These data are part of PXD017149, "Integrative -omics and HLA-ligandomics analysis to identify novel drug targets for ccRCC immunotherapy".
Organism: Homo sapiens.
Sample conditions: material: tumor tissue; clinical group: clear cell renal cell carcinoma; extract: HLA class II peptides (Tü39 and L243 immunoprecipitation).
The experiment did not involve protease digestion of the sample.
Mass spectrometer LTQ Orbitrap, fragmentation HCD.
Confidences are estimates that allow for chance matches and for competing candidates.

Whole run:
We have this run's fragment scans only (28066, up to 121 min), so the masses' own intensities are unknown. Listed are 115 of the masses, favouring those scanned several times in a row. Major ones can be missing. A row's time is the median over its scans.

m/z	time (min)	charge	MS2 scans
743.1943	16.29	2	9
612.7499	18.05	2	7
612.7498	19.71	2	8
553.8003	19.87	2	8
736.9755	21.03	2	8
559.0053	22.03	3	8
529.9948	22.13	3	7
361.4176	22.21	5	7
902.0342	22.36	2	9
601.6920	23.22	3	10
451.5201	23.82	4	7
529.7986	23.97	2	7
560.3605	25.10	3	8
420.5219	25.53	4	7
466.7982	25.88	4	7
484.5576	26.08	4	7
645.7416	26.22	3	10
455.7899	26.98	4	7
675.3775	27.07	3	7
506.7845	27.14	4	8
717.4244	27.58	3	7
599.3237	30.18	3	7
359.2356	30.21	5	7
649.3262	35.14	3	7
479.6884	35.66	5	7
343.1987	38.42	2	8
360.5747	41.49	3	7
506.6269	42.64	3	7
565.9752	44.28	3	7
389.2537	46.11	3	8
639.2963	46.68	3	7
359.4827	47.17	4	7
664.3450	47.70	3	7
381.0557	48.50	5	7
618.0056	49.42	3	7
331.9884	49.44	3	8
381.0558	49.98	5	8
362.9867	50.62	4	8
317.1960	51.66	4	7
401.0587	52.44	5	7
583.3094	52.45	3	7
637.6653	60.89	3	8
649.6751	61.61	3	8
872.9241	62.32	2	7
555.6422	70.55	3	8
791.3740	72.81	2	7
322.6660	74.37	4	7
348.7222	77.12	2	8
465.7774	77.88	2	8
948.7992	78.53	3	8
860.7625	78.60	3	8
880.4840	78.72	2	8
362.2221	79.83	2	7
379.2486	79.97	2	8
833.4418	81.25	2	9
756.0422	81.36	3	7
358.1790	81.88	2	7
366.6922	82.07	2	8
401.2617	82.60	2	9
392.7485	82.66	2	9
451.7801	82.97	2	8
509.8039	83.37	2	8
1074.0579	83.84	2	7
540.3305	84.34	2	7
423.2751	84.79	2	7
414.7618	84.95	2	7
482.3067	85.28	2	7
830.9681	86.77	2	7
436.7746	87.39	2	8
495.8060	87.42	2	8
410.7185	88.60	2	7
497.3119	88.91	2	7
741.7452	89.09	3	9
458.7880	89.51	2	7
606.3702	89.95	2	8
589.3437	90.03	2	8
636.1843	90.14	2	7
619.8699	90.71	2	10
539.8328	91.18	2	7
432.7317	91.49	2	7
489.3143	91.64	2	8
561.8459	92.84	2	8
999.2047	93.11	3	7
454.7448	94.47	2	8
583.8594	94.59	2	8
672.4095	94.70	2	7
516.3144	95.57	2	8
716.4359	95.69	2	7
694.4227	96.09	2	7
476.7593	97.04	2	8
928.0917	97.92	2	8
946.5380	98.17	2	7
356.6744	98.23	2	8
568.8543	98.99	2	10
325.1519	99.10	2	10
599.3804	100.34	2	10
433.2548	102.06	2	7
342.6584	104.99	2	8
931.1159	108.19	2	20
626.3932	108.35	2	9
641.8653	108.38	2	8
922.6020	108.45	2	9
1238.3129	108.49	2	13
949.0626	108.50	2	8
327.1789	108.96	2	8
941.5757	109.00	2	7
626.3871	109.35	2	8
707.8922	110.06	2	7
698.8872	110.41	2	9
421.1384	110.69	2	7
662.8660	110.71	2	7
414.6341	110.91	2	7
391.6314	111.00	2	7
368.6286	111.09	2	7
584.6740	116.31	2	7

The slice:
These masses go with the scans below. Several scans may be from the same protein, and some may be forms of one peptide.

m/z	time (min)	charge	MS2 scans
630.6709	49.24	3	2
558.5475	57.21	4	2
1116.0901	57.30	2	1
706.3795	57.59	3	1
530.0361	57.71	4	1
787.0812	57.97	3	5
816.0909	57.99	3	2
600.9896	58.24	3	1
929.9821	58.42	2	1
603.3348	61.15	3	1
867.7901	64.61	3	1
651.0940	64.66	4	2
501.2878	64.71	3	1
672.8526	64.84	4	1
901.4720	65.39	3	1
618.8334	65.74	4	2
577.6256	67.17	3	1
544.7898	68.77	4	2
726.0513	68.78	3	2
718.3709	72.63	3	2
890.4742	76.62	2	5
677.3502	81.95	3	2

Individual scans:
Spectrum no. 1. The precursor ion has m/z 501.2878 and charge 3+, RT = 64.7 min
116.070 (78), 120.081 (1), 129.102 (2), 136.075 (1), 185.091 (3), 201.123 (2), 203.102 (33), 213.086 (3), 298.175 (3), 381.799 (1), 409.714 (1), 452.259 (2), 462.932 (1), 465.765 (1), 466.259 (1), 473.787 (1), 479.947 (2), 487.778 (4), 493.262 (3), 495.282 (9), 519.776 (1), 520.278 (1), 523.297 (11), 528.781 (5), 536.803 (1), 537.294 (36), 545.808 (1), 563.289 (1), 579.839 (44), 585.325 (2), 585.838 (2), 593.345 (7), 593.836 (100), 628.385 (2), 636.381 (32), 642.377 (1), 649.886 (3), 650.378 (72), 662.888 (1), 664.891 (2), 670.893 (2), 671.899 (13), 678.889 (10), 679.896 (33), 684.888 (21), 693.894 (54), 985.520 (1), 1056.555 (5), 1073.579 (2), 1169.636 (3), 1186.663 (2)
What it could be:
1) SGPRRYTIAALLSP (confidence 90%)
From: Transthyretin (TTR, P02766)
Assignments: y1+ 116.070; imm Y 136.075; y2-H2O+ 185.091; internal LS 201.123; y2+ 203.102; y3-H2O+ 298.175; b7++ 409.714; b8++ 466.259; b9-NH3++ 493.262; parent-H2O+++ 495.282; b10-NH3++ 528.781; b10++ 537.294; b11-NH3++ 585.325; b11++ 593.836; b12++ 650.378; b13-H2O++ 684.888; b13++ 693.894; b9-NH3+ 985.520; b10-NH3+ 1056.555; b10+ 1073.579; b11-NH3+ 1169.636; b11+ 1186.663

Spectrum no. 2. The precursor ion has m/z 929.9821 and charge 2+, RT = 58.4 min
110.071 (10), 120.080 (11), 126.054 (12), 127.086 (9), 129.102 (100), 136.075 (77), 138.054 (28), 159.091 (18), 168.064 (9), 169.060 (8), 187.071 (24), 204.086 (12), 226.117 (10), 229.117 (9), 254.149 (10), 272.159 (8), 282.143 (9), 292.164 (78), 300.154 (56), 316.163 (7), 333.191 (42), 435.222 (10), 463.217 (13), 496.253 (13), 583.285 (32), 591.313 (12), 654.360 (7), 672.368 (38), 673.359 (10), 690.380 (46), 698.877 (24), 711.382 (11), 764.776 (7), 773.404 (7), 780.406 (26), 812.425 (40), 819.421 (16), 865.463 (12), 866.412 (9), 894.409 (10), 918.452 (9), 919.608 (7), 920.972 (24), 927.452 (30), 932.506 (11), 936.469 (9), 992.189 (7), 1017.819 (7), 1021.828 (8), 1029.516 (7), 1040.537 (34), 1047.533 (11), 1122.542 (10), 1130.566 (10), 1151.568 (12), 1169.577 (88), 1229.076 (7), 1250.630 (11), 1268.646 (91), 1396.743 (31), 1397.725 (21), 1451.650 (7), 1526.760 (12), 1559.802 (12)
What it could be:
1) EGIYKVEIDTKSYWK (confidence 75%)
2) EGLYKVELDTKSYWK (confidence 20%)
From: Transthyretin (TTR, P02766)
Assignments, taking the likeliest candidate: y1-H2O+ 129.102; imm Y 136.075; imm W 159.091; b2-H2O+ 169.060; b2+ 187.071; internal VE 229.117; a3+ 272.159; b3-H2O+ 282.143; internal YK 292.164; b3+ 300.154; y2-NH3+ 316.163; y2+ 333.191; a4+ 435.222; b4+ 463.217; y3+ 496.253; y4+ 583.285; b5+ 591.313; b6-H2O+ 672.368; b6-NH3+ 673.359; b6+ 690.380; y11++ 698.877; y5+ 711.382; y12++ 780.406; y6+ 812.425; b7+ 819.421; y14++ 865.463; parent-H2O++ 920.972; y7+ 927.452; b8+ 932.506; b9-H2O+ 1029.516; y8+ 1040.537; b9+ 1047.533; b10-H2O+ 1130.566; y9-H2O+ 1151.568; y9+ 1169.577; y10-H2O+ 1250.630; y10+ 1268.646; y11+ 1396.743; b13+ 1526.760; y12+ 1559.802

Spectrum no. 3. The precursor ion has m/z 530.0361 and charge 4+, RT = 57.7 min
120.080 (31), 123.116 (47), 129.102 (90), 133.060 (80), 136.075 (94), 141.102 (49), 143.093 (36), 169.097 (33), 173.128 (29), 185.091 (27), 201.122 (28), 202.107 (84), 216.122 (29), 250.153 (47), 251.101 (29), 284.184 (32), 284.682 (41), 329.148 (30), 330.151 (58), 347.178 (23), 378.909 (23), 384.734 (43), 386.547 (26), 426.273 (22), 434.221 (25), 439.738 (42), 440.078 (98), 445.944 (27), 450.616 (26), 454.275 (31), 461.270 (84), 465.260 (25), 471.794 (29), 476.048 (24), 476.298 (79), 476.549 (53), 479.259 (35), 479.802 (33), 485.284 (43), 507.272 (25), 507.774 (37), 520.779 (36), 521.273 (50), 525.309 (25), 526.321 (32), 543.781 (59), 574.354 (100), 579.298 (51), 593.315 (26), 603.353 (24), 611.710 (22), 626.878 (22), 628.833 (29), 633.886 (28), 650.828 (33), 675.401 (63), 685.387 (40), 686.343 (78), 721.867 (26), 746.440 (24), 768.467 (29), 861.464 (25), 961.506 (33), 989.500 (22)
What it could be:
1) APSLRPKDYEVDATLKSLN (confidence 99%)
From: Collagen alpha-2(I) chain (COL1A2, P08123)
Assignments: y1+ 133.060; imm Y 136.075; a2+ 141.102; b2+ 169.097; internal PSLR 454.275; y4+ 461.270; b5+ 525.309; y5+ 574.354; b10++ 579.298; b11++ 628.833; y6+ 675.401; b12++ 686.343; b13++ 721.867; y7+ 746.440; y8+ 861.464

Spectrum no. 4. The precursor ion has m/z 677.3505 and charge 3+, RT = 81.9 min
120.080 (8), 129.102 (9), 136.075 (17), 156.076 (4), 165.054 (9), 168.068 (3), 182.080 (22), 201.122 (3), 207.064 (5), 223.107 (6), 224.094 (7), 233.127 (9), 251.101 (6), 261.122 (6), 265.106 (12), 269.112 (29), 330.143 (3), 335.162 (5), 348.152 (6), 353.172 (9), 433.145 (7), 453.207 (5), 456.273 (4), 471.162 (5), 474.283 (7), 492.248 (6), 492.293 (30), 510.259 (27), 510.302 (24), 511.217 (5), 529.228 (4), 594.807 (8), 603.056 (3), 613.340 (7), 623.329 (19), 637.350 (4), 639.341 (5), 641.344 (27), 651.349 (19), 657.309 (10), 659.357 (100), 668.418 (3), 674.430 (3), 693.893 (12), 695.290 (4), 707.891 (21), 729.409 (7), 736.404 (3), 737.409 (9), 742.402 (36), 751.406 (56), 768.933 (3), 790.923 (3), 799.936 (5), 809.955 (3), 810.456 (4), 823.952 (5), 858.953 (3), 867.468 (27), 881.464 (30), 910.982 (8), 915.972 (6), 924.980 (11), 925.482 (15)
What it could be:
1) DSGPRRYTIAALLSPYSY (confidence 90%)
From: Transthyretin (TTR, P02766)
Assignments: imm Y 136.075; y1+ 182.080; y2-H2O+ 251.101; y2+ 269.112; internal SPY-H2O 330.143; internal SPY 348.152; y4-H2O+ 511.217; y4+ 529.228; b11++ 594.807; b12++ 651.349; b13++ 707.891; b14-H2O++ 742.402; b14++ 751.406; b15-H2O++ 790.923; b15++ 799.936; b16++ 881.464; b17-H2O++ 915.972; b17++ 924.980; b17++ iso1 925.482

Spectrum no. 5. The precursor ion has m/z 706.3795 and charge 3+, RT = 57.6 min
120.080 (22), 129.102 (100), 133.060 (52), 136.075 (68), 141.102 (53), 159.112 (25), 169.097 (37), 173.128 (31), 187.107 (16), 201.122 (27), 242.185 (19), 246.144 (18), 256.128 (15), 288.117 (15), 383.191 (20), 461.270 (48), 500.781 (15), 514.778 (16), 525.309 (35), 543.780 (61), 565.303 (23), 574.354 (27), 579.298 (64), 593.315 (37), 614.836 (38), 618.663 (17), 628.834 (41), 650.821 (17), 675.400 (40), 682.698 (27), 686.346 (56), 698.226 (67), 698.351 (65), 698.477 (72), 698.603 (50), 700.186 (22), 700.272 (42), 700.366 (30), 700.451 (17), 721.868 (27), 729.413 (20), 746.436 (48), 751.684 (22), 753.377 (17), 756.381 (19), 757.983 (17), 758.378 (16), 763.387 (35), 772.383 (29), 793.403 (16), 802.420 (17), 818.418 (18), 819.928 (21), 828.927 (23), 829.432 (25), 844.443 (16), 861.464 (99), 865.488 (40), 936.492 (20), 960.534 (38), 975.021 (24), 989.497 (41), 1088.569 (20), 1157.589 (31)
Same neutral mass as scan 3, in a different charge state and at about the same time. Recurring here: scan 3's b12++, b13++, y1+, y4+, y5+, y6+, y7+ and y8+.
What it could be:
1) APSLRPKDYEVDATLKSLN (confidence 99%)
From: Collagen alpha-2(I) chain (COL1A2, P08123)
Assignments: y1+ 133.060; imm Y 136.075; a2+ 141.102; b2+ 169.097; internal SL-CO 173.128; internal SL 201.122; internal LK 242.185; y2+ 246.144; b3+ 256.128; internal DAT 288.117; y4+ 461.270; b9++ 514.778; b5+ 525.309; y5+ 574.354; b10++ 579.298; b11++ 628.834; y6+ 675.400; y18+++ 682.698; b12++ 686.346; parent-H2O+++ 700.366; b13++ 721.868; y7-NH3+ 729.413; y7+ 746.436; b14-H2O++ 763.387; b14++ 772.383; b15-H2O++ 819.928; b15++ 828.927; b15++ iso1 829.432; y8-NH3+ 844.443; y8+ 861.464; b8+ 865.488; b17++ 936.492; y9+ 960.534; y17++ 975.021; b10+ 1157.589

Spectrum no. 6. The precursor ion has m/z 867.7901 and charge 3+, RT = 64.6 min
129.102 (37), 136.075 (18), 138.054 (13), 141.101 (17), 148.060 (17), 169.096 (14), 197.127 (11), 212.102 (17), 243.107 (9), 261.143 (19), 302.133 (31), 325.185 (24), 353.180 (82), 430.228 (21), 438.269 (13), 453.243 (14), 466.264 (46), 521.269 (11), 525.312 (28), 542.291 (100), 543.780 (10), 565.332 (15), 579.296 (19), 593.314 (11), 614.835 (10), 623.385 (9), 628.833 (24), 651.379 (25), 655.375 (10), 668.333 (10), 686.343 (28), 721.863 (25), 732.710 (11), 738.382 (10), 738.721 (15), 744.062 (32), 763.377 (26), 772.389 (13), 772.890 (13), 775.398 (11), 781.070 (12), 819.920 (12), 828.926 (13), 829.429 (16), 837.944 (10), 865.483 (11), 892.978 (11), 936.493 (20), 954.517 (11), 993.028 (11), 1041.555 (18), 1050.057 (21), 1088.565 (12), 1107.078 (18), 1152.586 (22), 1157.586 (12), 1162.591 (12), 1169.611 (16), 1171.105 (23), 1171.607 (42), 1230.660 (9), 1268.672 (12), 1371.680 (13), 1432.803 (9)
Relative to scan 5, this peptide measures about 484.23 Da heavier. Recurring here: that scan's b10+, b10++, b11++, b12++, b13++, b14++, b15++ and b17++. Moved by the same mass: that scan's y7+ to 1230.660 (y11+ here).
What it could be:
1) APSLRPKDYEVDATLKSLNNQIE (confidence 99%)
From: Collagen alpha-2(I) chain (COL1A2, P08123)
Assignments: imm Y 136.075; a2+ 141.101; y1+ 148.060; b2+ 169.096; y2+ 261.143; b5+ 525.312; b10++ 579.296; b11++ 628.833; b12++ 686.343; b13++ 721.863; b14-H2O++ 763.377; b14++ 772.389; b14++ iso1 772.890; b15-H2O++ 819.920; b15++ 828.926; b15++ iso1 829.429; b8+ 865.483; b16++ 892.978; b17++ 936.493; b18++ 993.028; y9-NH3+ 1041.555; b19++ 1050.057; b20++ 1107.078; b10+ 1157.586; b21-NH3++ 1162.591; b21++ 1171.105; b21++ iso1 1171.607; y11+ 1230.660; b12+ 1371.680

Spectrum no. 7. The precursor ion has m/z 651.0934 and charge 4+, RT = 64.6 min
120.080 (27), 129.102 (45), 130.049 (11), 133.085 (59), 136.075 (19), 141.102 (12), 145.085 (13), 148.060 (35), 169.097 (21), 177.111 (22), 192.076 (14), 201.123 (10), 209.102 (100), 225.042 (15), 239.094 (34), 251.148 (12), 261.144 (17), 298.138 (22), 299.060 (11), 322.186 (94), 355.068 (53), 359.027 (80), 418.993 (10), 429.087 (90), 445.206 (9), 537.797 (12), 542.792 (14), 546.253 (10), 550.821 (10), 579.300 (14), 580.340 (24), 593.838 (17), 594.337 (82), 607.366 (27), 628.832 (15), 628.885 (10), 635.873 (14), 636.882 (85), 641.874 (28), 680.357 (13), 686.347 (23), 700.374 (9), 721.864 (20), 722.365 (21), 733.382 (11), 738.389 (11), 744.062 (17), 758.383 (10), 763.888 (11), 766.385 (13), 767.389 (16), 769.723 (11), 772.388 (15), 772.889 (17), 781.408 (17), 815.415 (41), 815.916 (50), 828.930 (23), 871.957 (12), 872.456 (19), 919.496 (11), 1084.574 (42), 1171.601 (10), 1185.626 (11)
Same neutral mass as scan 6, at another charge and at about the same time. Recurring here: scan 6's b10++, b11++, b12++, b13++, b14++, b15++, y1+ and y2+.
What it could be:
1) APSLRPKDYEVDATLKSLNNQIE (confidence 99%)
From: Collagen alpha-2(I) chain (COL1A2, P08123)
Assignments: y1-H2O+ 130.049; imm Y 136.075; a2+ 141.102; y1+ 148.060; b2+ 169.097; y2+ 261.144; b10++ 579.300; b11++ 628.832; b12++ 686.347; b19+++ 700.374; b13++ 721.864; b13++ iso1 722.365; b20+++ 738.389; b14++ 772.388; b14++ iso1 772.889; b15++ 828.930

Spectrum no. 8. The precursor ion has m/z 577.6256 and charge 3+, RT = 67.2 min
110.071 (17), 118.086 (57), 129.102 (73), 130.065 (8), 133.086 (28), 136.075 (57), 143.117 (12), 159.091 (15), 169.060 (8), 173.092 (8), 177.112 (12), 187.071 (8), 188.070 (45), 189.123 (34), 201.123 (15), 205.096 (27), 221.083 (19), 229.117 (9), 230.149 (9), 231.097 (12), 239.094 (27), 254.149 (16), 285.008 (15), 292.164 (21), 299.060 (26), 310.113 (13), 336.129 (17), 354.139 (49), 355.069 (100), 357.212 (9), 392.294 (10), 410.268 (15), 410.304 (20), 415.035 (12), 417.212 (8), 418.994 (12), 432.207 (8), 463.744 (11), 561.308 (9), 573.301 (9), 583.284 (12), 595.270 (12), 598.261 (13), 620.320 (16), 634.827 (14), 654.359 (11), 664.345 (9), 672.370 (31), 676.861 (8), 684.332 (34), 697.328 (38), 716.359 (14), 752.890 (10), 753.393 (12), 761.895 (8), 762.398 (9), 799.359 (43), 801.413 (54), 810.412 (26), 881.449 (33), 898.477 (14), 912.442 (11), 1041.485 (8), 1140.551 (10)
What it could be:
1) EGIYKVEIDTKSYW (confidence 75%)
2) EGLYKVELDTKSYW (confidence 20%)
From: Transthyretin (TTR, P02766)
Assignments, taking the likeliest candidate: imm Y 136.075; imm W 159.091; b2-H2O+ 169.060; b2+ 187.071; y1+ 205.096; internal KVE 357.212; internal DTKS 432.207; b5-H2O+ 573.301; y4+ 583.284; y10++ 634.827; b6-H2O+ 672.370; y5+ 684.332; y11++ 716.359; y6+ 799.359; y13++ 801.413; y7+ 912.442; y8+ 1041.485; y9+ 1140.551

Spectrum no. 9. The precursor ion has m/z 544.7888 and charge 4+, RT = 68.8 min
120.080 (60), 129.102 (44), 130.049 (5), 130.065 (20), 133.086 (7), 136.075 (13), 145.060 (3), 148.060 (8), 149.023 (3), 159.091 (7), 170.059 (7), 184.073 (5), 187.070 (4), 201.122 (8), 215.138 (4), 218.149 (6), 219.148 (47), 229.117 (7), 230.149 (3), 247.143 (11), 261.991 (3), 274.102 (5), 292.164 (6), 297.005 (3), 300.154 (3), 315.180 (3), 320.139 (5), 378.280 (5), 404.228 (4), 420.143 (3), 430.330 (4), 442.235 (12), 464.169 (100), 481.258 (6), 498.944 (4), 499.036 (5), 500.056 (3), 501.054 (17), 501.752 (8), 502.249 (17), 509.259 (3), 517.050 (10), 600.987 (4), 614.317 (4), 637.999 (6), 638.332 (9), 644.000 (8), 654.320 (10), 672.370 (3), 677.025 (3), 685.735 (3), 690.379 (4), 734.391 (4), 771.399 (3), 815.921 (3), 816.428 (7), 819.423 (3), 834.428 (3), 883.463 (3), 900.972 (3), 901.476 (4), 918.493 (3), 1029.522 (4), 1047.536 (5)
What it could be:
1) FVEGIYKVEIDTKSYWKA (confidence 99%)
From: Transthyretin (TTR, P02766)
Assignments: imm F 120.080; imm Y 136.075; imm W 159.091; y2-NH3+ 201.122; y2+ 218.149; a2+ 219.148; b2+ 247.143; internal EGI 300.154; y3+ 404.228; y7++ 442.235; y15+++ 600.987; b11-H2O++ 638.332; y16+++ 644.000; y5+ 654.320; y17+++ 677.025; y12++ 734.391; y13++ 815.921; y13++ iso1 816.428; y7+ 883.463; y15++ 900.972; y15++ iso1 901.476; b9-H2O+ 1047.536

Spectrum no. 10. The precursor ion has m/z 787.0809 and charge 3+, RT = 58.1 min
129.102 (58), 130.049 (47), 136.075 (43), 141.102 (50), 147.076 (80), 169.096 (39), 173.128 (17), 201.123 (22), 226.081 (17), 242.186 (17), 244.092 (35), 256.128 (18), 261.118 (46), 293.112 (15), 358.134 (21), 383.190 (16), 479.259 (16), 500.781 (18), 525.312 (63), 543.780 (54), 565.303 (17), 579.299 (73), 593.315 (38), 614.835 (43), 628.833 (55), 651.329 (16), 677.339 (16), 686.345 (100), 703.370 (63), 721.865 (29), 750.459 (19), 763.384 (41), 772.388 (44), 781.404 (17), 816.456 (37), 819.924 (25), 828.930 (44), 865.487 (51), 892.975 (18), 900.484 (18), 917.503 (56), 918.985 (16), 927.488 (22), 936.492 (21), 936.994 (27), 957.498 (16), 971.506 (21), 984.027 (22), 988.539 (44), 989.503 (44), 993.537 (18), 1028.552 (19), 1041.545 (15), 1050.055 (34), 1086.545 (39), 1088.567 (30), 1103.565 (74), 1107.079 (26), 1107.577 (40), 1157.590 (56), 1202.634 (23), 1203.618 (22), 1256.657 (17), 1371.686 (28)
Relative to scan 5, the neutral mass is about 242.10 Da heavier. Recurring here: scan 5's b10+, b10++, b11++, b12++, b13++, b14++, b15++ and b17++. Shifted by that mass: scan 5's y4+ to 703.370 (y6+ here), y5+ to 816.456 (y7+ here), y6+ to 917.503 (y8+ here), y7+ to 988.539 (y9+ here), y8+ to 1103.565 (y10+ here).
What it could be:
1) APSLRPKDYEVDATLKSLNNQ (confidence 99%)
From: Collagen alpha-2(I) chain (COL1A2, P08123)
Assignments: y1-NH3+ 130.049; imm Y 136.075; a2+ 141.102; y1+ 147.076; b2+ 169.096; internal SL-CO 173.128; internal SL 201.123; internal LK 242.186; y2-NH3+ 244.092; b3+ 256.128; y2+ 261.118; internal YE 293.112; y3-NH3+ 358.134; b5+ 525.312; b10++ 579.299; b11++ 628.833; b12-H2O++ 677.339; b12++ 686.345; y6+ 703.370; b13++ 721.865; b7+ 750.459; b14-H2O++ 763.384; b14++ 772.388; parent-NH3+++ 781.404; y7+ 816.456; b15-H2O++ 819.924; b15++ 828.930; b8+ 865.487; b16++ 892.975; y8+ 917.503; b17-H2O++ 927.488; b17++ 936.492; b17++ iso1 936.994; y9-NH3+ 971.506; b18-H2O++ 984.027; y9+ 988.539; b9+ 1028.552; b19-NH3++ 1041.545; b19++ 1050.055; y10-NH3+ 1086.545; y10+ 1103.565; b20++ 1107.079; b20++ iso1 1107.577; b10+ 1157.590; y11+ 1202.634; b11+ 1256.657; b12+ 1371.686

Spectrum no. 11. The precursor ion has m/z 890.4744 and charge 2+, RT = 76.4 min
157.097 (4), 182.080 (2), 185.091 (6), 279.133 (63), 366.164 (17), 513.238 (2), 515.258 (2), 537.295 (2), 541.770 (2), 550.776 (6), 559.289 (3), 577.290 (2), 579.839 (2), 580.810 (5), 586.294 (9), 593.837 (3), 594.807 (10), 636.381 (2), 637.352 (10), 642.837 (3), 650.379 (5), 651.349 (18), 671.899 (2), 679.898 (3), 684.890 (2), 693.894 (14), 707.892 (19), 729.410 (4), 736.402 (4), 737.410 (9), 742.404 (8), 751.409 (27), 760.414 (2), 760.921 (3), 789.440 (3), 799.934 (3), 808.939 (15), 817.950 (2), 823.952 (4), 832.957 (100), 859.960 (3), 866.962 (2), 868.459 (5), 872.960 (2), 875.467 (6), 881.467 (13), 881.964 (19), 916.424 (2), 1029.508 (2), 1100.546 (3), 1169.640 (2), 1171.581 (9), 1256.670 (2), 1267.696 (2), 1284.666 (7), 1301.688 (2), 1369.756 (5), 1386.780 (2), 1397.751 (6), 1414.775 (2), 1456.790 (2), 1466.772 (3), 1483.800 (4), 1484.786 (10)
Against scan 4, this peptide measures about 250.10 Da lighter. Shared peaks include that scan's b11++, b12++, b13++, b14++, b15++ and y1+. Moved by the same mass: that scan's y4+ to 279.133 (y2+ here).
What it could be:
1) DSGPRRYTIAALLSPY (confidence 99%)
From: Transthyretin (TTR, P02766)
Assignments: internal SP-CO 157.097; y1+ 182.080; internal SP 185.091; y2+ 279.133; y3+ 366.164; b5+ 513.238; b9-NH3++ 515.258; b10-NH3++ 550.776; b10++ 559.289; b11-NH3++ 586.294; b11++ 594.807; b12-NH3++ 642.837; b12++ 651.349; b13++ 707.892; b14-H2O++ 742.404; b14++ 751.409; y14++ 789.440; b15++ 799.934; y15-H2O++ 823.952; y15++ 832.957; parent-H2O++ 881.467; parent-NH3++ 881.964; b8-NH3+ 916.424; b9-NH3+ 1029.508; b10-NH3+ 1100.546; b11-NH3+ 1171.581; y11+ 1267.696; b12-NH3+ 1284.666; b12+ 1301.688; a13+ 1386.780; b13-NH3+ 1397.751; b13+ 1414.775; b14-H2O+ 1483.800; b14-NH3+ 1484.786

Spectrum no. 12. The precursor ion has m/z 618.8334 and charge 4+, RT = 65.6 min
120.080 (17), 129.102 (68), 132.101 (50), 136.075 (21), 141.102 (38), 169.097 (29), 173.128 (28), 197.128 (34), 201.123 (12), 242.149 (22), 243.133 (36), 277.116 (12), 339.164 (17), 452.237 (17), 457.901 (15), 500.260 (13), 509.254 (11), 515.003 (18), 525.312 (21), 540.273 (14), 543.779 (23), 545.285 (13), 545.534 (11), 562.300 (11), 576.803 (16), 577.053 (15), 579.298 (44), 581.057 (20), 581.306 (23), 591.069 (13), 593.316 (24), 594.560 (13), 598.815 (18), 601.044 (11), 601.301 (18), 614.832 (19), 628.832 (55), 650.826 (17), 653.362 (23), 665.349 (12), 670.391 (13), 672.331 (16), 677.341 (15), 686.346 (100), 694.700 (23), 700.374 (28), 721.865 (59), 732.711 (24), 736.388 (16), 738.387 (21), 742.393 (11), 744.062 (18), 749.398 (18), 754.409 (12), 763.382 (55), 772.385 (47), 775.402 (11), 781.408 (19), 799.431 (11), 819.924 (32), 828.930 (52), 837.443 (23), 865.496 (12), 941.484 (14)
Against scan 10, the neutral mass is about 113.08 Da heavier. The peaks in common include that scan's b2+, b5+, b10++, b11++, b12++, b13++, b14++ and b15++.
What it could be:
1) APSLRPKDYEVDATLKSLNNQI (confidence 99%)
From: Collagen alpha-2(I) chain (COL1A2, P08123)
Assignments: y1+ 132.101; imm Y 136.075; a2+ 141.102; b2+ 169.097; internal SL-CO 173.128; internal SL 201.123; y2-H2O+ 242.149; y2-NH3+ 243.133; b12+++ 457.901; b5+ 525.312; b10++ 579.298; b11++ 628.832; b12-H2O++ 677.341; b12++ 686.346; b19+++ 700.374; b13++ 721.865; b20+++ 738.387; b14-H2O++ 763.382; b14++ 772.385; y7-NH3+ 799.431; b15-H2O++ 819.924; b15++ 828.930

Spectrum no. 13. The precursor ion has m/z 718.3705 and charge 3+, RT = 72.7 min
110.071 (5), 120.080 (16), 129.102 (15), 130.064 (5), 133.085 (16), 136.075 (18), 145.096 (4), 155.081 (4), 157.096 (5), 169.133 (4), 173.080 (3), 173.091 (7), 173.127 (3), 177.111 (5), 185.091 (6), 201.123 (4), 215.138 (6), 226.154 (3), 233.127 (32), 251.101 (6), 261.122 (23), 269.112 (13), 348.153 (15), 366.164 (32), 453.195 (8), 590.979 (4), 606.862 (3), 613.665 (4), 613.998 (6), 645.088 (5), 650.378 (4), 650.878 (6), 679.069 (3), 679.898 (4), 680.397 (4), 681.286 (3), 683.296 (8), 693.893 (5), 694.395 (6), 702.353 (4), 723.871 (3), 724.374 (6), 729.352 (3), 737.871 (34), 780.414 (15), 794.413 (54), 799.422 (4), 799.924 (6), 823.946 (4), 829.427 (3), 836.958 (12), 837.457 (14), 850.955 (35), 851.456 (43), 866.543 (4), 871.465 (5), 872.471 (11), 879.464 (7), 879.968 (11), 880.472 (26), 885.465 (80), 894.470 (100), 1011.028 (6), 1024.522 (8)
What it could be:
1) TANDSGPRRYTIAALLSPYS (confidence 90%)
From: Transthyretin (TTR, P02766)
Assignments: imm Y 136.075; a2+ 145.096; b2-H2O+ 155.081; internal SP-CO 157.096; b2+ 173.091; internal LS-CO 173.127; internal SP 185.091; internal LS 201.123; internal TI 215.138; internal PY-CO 233.127; y2-H2O+ 251.101; internal PY 261.122; y2+ 269.112; y3-H2O+ 348.153; y3+ 366.164; y4+ 453.195; b13++ 702.353; b14-NH3++ 729.352; b14++ 737.871; b15++ 794.413; y15-H2O++ 823.946; b16++ 850.955; b16++ iso1 851.456; b17-H2O++ 885.465; b17++ 894.470; b19++ 1024.522

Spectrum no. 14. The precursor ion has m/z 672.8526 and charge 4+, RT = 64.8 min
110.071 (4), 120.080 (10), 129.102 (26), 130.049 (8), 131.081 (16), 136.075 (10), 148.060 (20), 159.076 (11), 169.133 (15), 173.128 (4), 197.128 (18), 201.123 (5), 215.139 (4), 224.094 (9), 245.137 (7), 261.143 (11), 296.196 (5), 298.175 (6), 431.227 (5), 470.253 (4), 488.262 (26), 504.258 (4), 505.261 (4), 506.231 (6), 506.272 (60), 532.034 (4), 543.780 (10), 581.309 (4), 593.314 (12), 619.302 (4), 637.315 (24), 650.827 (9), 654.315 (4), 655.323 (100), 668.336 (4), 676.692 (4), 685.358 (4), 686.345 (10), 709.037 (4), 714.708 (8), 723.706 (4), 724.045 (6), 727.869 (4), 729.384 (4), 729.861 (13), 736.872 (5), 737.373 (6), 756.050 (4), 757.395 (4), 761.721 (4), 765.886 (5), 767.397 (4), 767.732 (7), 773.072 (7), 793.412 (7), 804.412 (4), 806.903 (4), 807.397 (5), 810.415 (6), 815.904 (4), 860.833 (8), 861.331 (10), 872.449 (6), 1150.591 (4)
Compared with scan 6, this peptide measures about 87.03 Da heavier. The peaks in common include scan 6's y1+ and y2+. Moved by the same mass, divided by the ion's charge: that scan's b12++ to 729.861 (b13++ here), b14++ to 815.904 (b15++ here), b15++ to 872.449 (b16++ here), b20++ to 1150.591 (b21++ here).
What it could be:
1) SAPSLRPKDYEVDATLKSLNNQIE (confidence 90%)
From: Collagen alpha-2(I) chain (COL1A2, P08123)
Assignments: y1-H2O+ 130.049; a2+ 131.081; imm Y 136.075; y1+ 148.060; b2+ 159.076; y2+ 261.143; b20+++ 729.384; b13++ 729.861; b21+++ 767.397; b21+++ iso1 767.732; b15-H2O++ 806.903; b15-NH3++ 807.397; b15++ 815.904; b16++ 872.449; b21++ 1150.591

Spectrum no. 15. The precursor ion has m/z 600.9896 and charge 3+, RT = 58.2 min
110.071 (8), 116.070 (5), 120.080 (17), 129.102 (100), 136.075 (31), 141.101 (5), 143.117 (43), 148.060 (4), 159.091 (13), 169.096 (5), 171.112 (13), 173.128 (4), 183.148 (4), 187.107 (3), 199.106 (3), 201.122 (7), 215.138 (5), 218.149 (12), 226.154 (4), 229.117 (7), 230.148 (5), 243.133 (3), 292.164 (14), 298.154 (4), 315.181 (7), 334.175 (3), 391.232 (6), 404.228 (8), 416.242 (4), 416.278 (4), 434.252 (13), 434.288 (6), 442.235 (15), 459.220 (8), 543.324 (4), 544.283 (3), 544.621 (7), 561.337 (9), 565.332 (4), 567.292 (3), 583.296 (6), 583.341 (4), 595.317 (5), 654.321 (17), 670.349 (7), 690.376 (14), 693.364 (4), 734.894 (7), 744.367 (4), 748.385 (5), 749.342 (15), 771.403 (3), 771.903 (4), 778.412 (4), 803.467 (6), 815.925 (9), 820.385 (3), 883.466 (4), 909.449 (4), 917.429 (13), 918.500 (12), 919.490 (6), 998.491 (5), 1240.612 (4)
Compared with scan 9, the neutral mass is about 375.18 Da lighter. Recurring here: scan 9's y2+, y3+, y5+, y7+, y7++ and y13++.
What it could be:
1) GIYKVEIDTKSYWKA (confidence 99%)
From: Transthyretin (TTR, P02766)
Assignments: imm Y 136.075; a2+ 143.117; imm W 159.091; b2+ 171.112; y2-NH3+ 201.122; internal EI-CO 215.138; y2+ 218.149; internal VE 229.117; internal TK 230.148; internal EI 243.133; internal YK 292.164; internal WK 315.181; b3+ 334.175; internal YKV 391.232; y3+ 404.228; y7++ 442.235; b5-H2O+ 543.324; y13+++ 544.283; y13+++ iso1 544.621; b5+ 561.337; y4+ 567.292; parent-NH3+++ 595.317; y5+ 654.321; y11++ 670.349; b6+ 690.376; b7+ 803.467; y13++ 815.925; y7+ 883.466; y8+ 998.491; y10+ 1240.612

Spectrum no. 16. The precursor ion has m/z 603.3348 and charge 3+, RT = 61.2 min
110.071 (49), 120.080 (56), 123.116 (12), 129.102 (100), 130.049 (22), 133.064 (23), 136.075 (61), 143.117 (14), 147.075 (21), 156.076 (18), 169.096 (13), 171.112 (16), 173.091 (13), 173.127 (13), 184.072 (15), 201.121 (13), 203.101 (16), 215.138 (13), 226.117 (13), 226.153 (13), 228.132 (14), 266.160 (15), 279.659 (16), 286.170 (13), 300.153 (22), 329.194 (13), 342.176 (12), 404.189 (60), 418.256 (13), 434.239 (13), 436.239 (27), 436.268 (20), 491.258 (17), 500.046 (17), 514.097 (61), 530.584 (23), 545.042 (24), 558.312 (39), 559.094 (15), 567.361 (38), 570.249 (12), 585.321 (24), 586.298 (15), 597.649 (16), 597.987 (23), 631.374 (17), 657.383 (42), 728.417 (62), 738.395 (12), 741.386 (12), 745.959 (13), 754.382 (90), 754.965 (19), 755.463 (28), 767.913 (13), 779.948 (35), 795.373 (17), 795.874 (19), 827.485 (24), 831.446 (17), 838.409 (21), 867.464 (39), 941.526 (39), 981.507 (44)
What it could be:
1) DAVRGSPAINVAVHVFR (confidence 99%)
From: Transthyretin (TTR, P02766)
Assignments: imm H 110.071; imm F 120.080; y4++ 279.659; y5++ 329.194; b7++ 342.176; b9++ 434.239; b10++ 491.258; y4+ 558.312; y5+ 657.383; y6+ 728.417; b8+ 754.382; y7+ 827.485; b9+ 867.464; y8+ 941.526; b10+ 981.507

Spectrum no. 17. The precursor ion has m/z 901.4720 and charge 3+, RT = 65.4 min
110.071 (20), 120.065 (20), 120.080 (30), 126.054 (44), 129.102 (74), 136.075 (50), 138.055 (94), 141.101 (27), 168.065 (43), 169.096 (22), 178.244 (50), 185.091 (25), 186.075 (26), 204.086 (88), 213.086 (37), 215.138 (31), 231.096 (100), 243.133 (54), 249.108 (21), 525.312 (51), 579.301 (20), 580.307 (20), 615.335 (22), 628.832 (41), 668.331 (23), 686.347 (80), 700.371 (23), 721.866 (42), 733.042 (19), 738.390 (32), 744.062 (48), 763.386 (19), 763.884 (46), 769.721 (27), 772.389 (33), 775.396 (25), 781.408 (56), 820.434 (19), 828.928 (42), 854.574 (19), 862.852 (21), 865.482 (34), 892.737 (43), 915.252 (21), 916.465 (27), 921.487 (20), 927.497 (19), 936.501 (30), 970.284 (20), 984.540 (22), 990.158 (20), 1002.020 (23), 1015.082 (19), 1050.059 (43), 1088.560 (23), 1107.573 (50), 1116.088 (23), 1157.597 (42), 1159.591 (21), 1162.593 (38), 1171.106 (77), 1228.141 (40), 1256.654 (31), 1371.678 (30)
Relative to scan 6, the neutral mass is about 101.05 Da heavier. The peaks in common include scan 6's b12+, b12++, b13++, b14++, b15++, b17++, b19++ and b21++. Shifted by that mass: that scan's y1+ to 249.108 (y2+ here).
What it could be:
1) APSLRPKDYEVDATLKSLNNQIET (confidence 99%)
From: Collagen alpha-2(I) chain (COL1A2, P08123)
Assignments: y1+ 120.065; imm Y 136.075; a2+ 141.101; b2+ 169.096; internal PS 185.091; internal TL 215.138; y2-H2O+ 231.096; internal IE 243.133; y2+ 249.108; b5+ 525.312; b10++ 579.301; b11++ 628.832; b12++ 686.347; b13++ 721.866; b14-H2O++ 763.386; b14-NH3++ 763.884; b14++ 772.389; b15++ 828.928; b8+ 865.482; b17-H2O++ 927.497; b17++ 936.501; b19++ 1050.059; b10+ 1157.597; b21-NH3++ 1162.593; b21++ 1171.106; b11+ 1256.654; b12+ 1371.678

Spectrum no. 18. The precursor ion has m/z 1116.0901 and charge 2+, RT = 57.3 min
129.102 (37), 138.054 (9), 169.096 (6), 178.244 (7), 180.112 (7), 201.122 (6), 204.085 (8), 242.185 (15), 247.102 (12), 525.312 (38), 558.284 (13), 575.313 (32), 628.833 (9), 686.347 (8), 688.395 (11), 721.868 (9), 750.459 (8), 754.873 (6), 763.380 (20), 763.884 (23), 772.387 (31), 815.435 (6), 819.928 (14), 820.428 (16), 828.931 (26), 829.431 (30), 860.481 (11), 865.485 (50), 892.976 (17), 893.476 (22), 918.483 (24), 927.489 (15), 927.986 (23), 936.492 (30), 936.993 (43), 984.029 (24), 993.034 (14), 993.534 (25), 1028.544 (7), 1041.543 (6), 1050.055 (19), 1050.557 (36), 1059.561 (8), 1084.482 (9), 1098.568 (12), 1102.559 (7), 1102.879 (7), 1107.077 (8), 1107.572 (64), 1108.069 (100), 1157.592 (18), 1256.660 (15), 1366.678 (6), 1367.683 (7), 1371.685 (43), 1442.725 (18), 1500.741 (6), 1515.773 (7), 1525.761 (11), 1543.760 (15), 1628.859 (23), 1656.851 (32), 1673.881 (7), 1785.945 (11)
Against scan 5, the neutral mass is about 114.05 Da heavier. Recurring here: that scan's b8+, b10+, b11++, b12++, b13++, b14++, b15++ and b17++. Shifted by that mass: scan 5's y1+ to 247.102 (y2+ here), y4+ to 575.313 (y5+ here), y5+ to 688.395 (y6+ here), y7+ to 860.481 (y8+ here).
What it could be:
1) APSLRPKDYEVDATLKSLNN (confidence 99%)
From: Collagen alpha-2(I) chain (COL1A2, P08123)
Assignments: b2+ 169.096; internal SL 201.122; internal LK 242.185; y2+ 247.102; b5+ 525.312; y5-NH3+ 558.284; y5+ 575.313; b11++ 628.833; b12++ 686.347; y6+ 688.395; b13++ 721.868; b7+ 750.459; b14-H2O++ 763.380; b14-H2O++ iso1 763.884; b14++ 772.387; b15-H2O++ 819.928; b15-H2O++ iso1 820.428; b15++ 828.931; b15++ iso1 829.431; y8+ 860.481; b8+ 865.485; b16++ 892.976; b16++ iso1 893.476; b17-H2O++ 927.489; b17-NH3++ 927.986; b17++ 936.492; b17++ iso1 936.993; b18-H2O++ 984.029; b18++ 993.034; b18++ iso1 993.534; b9+ 1028.544; b19-NH3++ 1041.543; b19++ 1050.055; b19++ iso1 1050.557; parent-H2O++ 1107.077; parent-NH3++ 1107.572; parent-NH3++ iso1 1108.069; b10+ 1157.592; b11+ 1256.660; y12+ 1366.678; y12+ iso1 1367.683; b12+ 1371.685; b13+ 1442.725; a14+ 1515.773; b14-H2O+ 1525.761; b14+ 1543.760; a15+ 1628.859; b15+ 1656.851

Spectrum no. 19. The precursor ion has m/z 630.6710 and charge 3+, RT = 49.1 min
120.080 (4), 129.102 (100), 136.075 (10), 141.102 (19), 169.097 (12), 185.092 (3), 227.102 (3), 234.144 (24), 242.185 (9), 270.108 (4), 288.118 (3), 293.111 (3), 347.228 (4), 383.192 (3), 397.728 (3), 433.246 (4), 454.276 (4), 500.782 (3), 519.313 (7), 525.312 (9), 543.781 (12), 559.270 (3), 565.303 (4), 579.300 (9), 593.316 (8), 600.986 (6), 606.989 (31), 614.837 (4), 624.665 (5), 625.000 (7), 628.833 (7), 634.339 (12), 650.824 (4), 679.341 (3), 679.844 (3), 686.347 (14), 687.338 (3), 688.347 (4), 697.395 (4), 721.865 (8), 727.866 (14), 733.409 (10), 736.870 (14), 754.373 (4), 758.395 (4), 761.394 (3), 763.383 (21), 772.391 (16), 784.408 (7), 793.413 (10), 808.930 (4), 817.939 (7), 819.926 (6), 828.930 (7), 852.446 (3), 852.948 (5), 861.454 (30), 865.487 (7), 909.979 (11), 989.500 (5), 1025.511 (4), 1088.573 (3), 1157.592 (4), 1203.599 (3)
Relative to scan 3, this peptide measures about 227.12 Da lighter. Recurring here: that scan's b2+, b5+, b10++, b11++, b12++ and b13++. Moved by the same mass: that scan's y4+ to 234.144 (y2+ here), y5+ to 347.228 (y3+ here), y7+ to 519.313 (y5+ here), y8+ to 634.339 (y6+ here).
What it could be:
1) APSLRPKDYEVDATLKS (confidence 99%)
From: Collagen alpha-2(I) chain (COL1A2, P08123)
Assignments: imm Y 136.075; a2+ 141.102; b2+ 169.097; internal PS 185.092; y2+ 234.144; internal LK 242.185; internal DAT-H2O 270.108; internal DAT 288.118; internal YE 293.111; y3+ 347.228; b8++ 433.246; internal PSLR 454.276; y5+ 519.313; b5+ 525.312; b10++ 579.300; y16+++ 606.989; parent-H2O+++ 624.665; parent-H2O+++ iso1 625.000; b11++ 628.833; y6+ 634.339; b12++ 686.347; b13++ 721.865; y7+ 733.409; y13++ 761.394; b14-H2O++ 763.383; b14++ 772.391; y14-H2O++ 808.930; y14++ 817.939; b15-H2O++ 819.926; b15++ 828.930; y15-H2O++ 852.446; y15-NH3++ 852.948; y15++ 861.454; b8+ 865.487; y16++ 909.979; y9+ 1025.511; b10+ 1157.592

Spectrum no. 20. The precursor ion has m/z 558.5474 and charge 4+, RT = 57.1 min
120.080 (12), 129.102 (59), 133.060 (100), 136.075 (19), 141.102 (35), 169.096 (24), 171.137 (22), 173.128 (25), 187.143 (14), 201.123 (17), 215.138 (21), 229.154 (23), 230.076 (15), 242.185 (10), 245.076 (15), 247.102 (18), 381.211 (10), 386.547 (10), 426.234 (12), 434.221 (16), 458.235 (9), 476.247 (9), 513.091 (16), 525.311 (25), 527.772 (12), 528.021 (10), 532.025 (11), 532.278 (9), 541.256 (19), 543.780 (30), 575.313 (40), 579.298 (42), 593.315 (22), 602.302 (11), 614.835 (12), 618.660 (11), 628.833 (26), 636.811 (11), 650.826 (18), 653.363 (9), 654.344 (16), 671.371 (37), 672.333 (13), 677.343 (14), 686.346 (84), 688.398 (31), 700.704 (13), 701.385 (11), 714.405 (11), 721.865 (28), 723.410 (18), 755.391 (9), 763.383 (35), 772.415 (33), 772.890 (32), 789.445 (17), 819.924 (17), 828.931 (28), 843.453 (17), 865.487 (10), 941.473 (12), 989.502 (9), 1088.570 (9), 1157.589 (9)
Same neutral mass as scan 18, in a different charge state and at about the same time. Shared peaks include scan 18's b10+, b11++, b12++, b13++, b15++, y2+, y5+ and y6+.
What it could be:
1) APSLRPKDYEVDATLKSLNN (confidence 99%)
From: Collagen alpha-2(I) chain (COL1A2, P08123)
Assignments: y1+ 133.060; imm Y 136.075; a2+ 141.102; b2+ 169.096; internal SL-CO 173.128; internal TL-CO 187.143; internal SL 201.123; internal TL 215.138; y2-NH3+ 230.076; internal LK 242.185; y2+ 247.102; b5+ 525.311; y5+ 575.313; b10++ 579.298; b11++ 628.833; y6-NH3+ 671.371; b12-H2O++ 677.343; b12++ 686.346; y6+ 688.398; b13++ 721.865; b14-H2O++ 763.383; y7-NH3+ 772.415; y7+ 789.445; b15-H2O++ 819.924; b15++ 828.931; y8-NH3+ 843.453; b8+ 865.487; b10+ 1157.589

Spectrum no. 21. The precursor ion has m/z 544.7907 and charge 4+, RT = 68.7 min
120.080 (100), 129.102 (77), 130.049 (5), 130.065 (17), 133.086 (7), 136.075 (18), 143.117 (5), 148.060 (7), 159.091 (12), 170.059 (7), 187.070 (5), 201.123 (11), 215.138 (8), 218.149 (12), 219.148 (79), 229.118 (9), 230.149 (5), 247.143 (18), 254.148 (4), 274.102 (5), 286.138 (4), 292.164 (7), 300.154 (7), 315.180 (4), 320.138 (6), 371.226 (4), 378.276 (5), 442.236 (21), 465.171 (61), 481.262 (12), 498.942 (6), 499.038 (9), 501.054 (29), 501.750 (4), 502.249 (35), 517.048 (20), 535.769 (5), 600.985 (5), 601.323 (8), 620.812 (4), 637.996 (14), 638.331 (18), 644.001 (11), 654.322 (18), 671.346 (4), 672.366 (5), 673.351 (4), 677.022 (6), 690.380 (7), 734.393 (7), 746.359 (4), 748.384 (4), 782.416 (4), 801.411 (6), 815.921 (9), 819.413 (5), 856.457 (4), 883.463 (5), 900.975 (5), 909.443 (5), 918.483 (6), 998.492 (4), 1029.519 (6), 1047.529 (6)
Same precursor as scan 9 and at about the same time. Recurring here: scan 9's y7+, y7++, y12++, y13++, y15++, y15+++, y16+++ and y17+++.
What it could be:
1) FVEGIYKVEIDTKSYWKA (confidence 99%)
From: Transthyretin (TTR, P02766)
Assignments: imm F 120.080; imm Y 136.075; imm W 159.091; internal EG 187.070; y2-NH3+ 201.123; y2+ 218.149; a2+ 219.148; internal VE 229.118; internal TK 230.149; b2+ 247.143; internal VEG 286.138; internal YK 292.164; internal EGI 300.154; internal WK 315.180; y7++ 442.236; y15+++ 600.985; y15+++ iso1 601.323; y10++ 620.812; b11-H2O++ 638.331; y16+++ 644.001; y5+ 654.322; y17+++ 677.022; y12++ 734.393; y6+ 782.416; y13++ 815.921; y7+ 883.463; y15++ 900.975; y8+ 998.492

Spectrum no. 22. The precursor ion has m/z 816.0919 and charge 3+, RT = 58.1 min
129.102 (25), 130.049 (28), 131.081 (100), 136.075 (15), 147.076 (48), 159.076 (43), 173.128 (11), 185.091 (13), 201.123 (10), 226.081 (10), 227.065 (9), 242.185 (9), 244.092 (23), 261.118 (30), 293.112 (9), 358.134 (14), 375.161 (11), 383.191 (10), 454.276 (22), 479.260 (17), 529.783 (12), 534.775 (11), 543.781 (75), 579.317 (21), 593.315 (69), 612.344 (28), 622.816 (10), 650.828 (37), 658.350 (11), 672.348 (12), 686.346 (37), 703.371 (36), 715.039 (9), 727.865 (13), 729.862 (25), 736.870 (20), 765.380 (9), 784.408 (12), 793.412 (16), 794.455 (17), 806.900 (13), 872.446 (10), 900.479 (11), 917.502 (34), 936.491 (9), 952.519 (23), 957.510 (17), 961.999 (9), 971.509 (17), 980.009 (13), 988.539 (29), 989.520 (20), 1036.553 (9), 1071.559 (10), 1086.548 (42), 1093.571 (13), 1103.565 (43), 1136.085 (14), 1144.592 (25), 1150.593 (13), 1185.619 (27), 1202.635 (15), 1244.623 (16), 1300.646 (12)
Against scan 10, this peptide measures about 87.03 Da heavier. Shared peaks include scan 10's y1+, y2+, y6+, y8+, y9+, y10+ and y11+. Shifted by that mass, divided by the ion's charge: scan 10's b5+ to 612.344 (b6+ here), b8+ to 952.519 (b9+ here), b10+ to 1244.623 (b11+ here), b10++ to 622.816 (b11++ here), b11++ to 672.348 (b12++ here).
What it could be:
1) SAPSLRPKDYEVDATLKSLNNQ (confidence 99%)
From: Collagen alpha-2(I) chain (COL1A2, P08123)
Assignments: y1-NH3+ 130.049; a2+ 131.081; imm Y 136.075; y1+ 147.076; b2+ 159.076; internal SL-CO 173.128; internal PS 185.091; internal SL 201.123; internal LK 242.185; y2-NH3+ 244.092; y2+ 261.118; internal YE 293.112; y3-NH3+ 358.134; y3+ 375.161; internal PSLR 454.276; b6+ 612.344; b11++ 622.816; b12++ 672.348; y6-NH3+ 686.346; y6+ 703.371; b13++ 729.862; b14++ 765.380; b15-H2O++ 806.900; b16++ 872.446; y8-NH3+ 900.479; y8+ 917.502; b17++ 936.491; b9+ 952.519; y9-NH3+ 971.509; b18++ 980.009; y9+ 988.539; b19++ 1036.553; y10-NH3+ 1086.548; b20++ 1093.571; y10+ 1103.565; y20-NH3++ 1136.085; y20++ 1144.592; b21++ 1150.593; y11+ 1202.635; b11+ 1244.623

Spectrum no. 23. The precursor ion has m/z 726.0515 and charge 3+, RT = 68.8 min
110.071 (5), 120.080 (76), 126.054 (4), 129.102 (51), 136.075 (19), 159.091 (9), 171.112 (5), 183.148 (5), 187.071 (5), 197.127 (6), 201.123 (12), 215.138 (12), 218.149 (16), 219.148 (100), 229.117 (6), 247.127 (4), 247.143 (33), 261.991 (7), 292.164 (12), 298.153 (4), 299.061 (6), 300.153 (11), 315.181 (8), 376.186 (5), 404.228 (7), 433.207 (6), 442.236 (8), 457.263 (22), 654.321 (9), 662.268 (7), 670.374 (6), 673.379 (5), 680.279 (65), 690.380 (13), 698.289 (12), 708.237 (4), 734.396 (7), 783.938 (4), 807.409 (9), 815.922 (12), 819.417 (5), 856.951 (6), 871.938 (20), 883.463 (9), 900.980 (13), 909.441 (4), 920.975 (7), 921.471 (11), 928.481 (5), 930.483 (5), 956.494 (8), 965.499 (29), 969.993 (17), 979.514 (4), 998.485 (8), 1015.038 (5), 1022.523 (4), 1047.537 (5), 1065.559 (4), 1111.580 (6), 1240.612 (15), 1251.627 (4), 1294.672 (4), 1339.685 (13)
The same neutral mass as scan 21, in a different charge state and at about the same time. Shared peaks include that scan's y2+, y5+, y7+, y7++, y8+, y12++, y13++ and y15++.
What it could be:
1) FVEGIYKVEIDTKSYWKA (confidence 99%)
From: Transthyretin (TTR, P02766)
Assignments: imm F 120.080; imm Y 136.075; imm W 159.091; internal GI 171.112; internal EG 187.071; y2-NH3+ 201.123; y2+ 218.149; a2+ 219.148; internal VE 229.117; b2+ 247.143; internal YK 292.164; internal EGI 300.153; internal WK 315.181; b3+ 376.186; y3+ 404.228; b4+ 433.207; y7++ 442.236; y5+ 654.321; y12++ 734.396; y13-NH3++ 807.409; y13++ 815.922; y7+ 883.463; y15++ 900.980; y16-H2O++ 956.494; y16++ 965.499; y8+ 998.485; y17++ 1015.038; b9-H2O+ 1047.537; b9+ 1065.559; y9+ 1111.580; y10+ 1240.612; y11+ 1339.685

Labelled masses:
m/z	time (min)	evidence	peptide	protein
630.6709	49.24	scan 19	APSLRPKDYEVDATLKS	COL1A2
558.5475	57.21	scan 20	APSLRPKDYEVDATLKSLNN	COL1A2
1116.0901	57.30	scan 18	APSLRPKDYEVDATLKSLNN	COL1A2
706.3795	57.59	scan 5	APSLRPKDYEVDATLKSLN	COL1A2
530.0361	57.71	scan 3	APSLRPKDYEVDATLKSLN	COL1A2
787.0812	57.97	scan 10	APSLRPKDYEVDATLKSLNNQ	COL1A2
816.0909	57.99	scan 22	SAPSLRPKDYEVDATLKSLNNQ	COL1A2
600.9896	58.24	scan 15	GIYKVEIDTKSYWKA	TTR
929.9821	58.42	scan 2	EGIYKVEIDTKSYWK (I or L uncertain)	TTR
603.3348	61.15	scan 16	DAVRGSPAINVAVHVFR	TTR
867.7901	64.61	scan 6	APSLRPKDYEVDATLKSLNNQIE	COL1A2
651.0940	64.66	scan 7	APSLRPKDYEVDATLKSLNNQIE	COL1A2
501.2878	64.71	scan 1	SGPRRYTIAALLSP	TTR
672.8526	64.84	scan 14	SAPSLRPKDYEVDATLKSLNNQIE	COL1A2
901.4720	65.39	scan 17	APSLRPKDYEVDATLKSLNNQIET	COL1A2
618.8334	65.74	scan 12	APSLRPKDYEVDATLKSLNNQI	COL1A2
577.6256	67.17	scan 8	EGIYKVEIDTKSYW (I or L uncertain)	TTR
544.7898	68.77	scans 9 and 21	FVEGIYKVEIDTKSYWKA	TTR
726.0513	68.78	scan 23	FVEGIYKVEIDTKSYWKA	TTR
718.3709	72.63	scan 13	TANDSGPRRYTIAALLSPYS	TTR
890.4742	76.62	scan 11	DSGPRRYTIAALLSPY	TTR
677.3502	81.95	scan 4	DSGPRRYTIAALLSPYSY	TTR

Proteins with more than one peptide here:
- Scans 1, 2, 4, 8, 9, 11, 13, 15, 16, 21 and 23: 9 peptides of Transthyretin (TTR, P02766). These scans cover residues 38-54, 84-101 and 116-136 of its 147 residues.
- Scans 3, 5, 6, 7, 10, 12, 14, 17, 18, 19, 20 and 22: 9 peptides of Collagen alpha-2(I) chain (COL1A2, P08123). These scans cover residues 1124-1148 of its 1366 residues.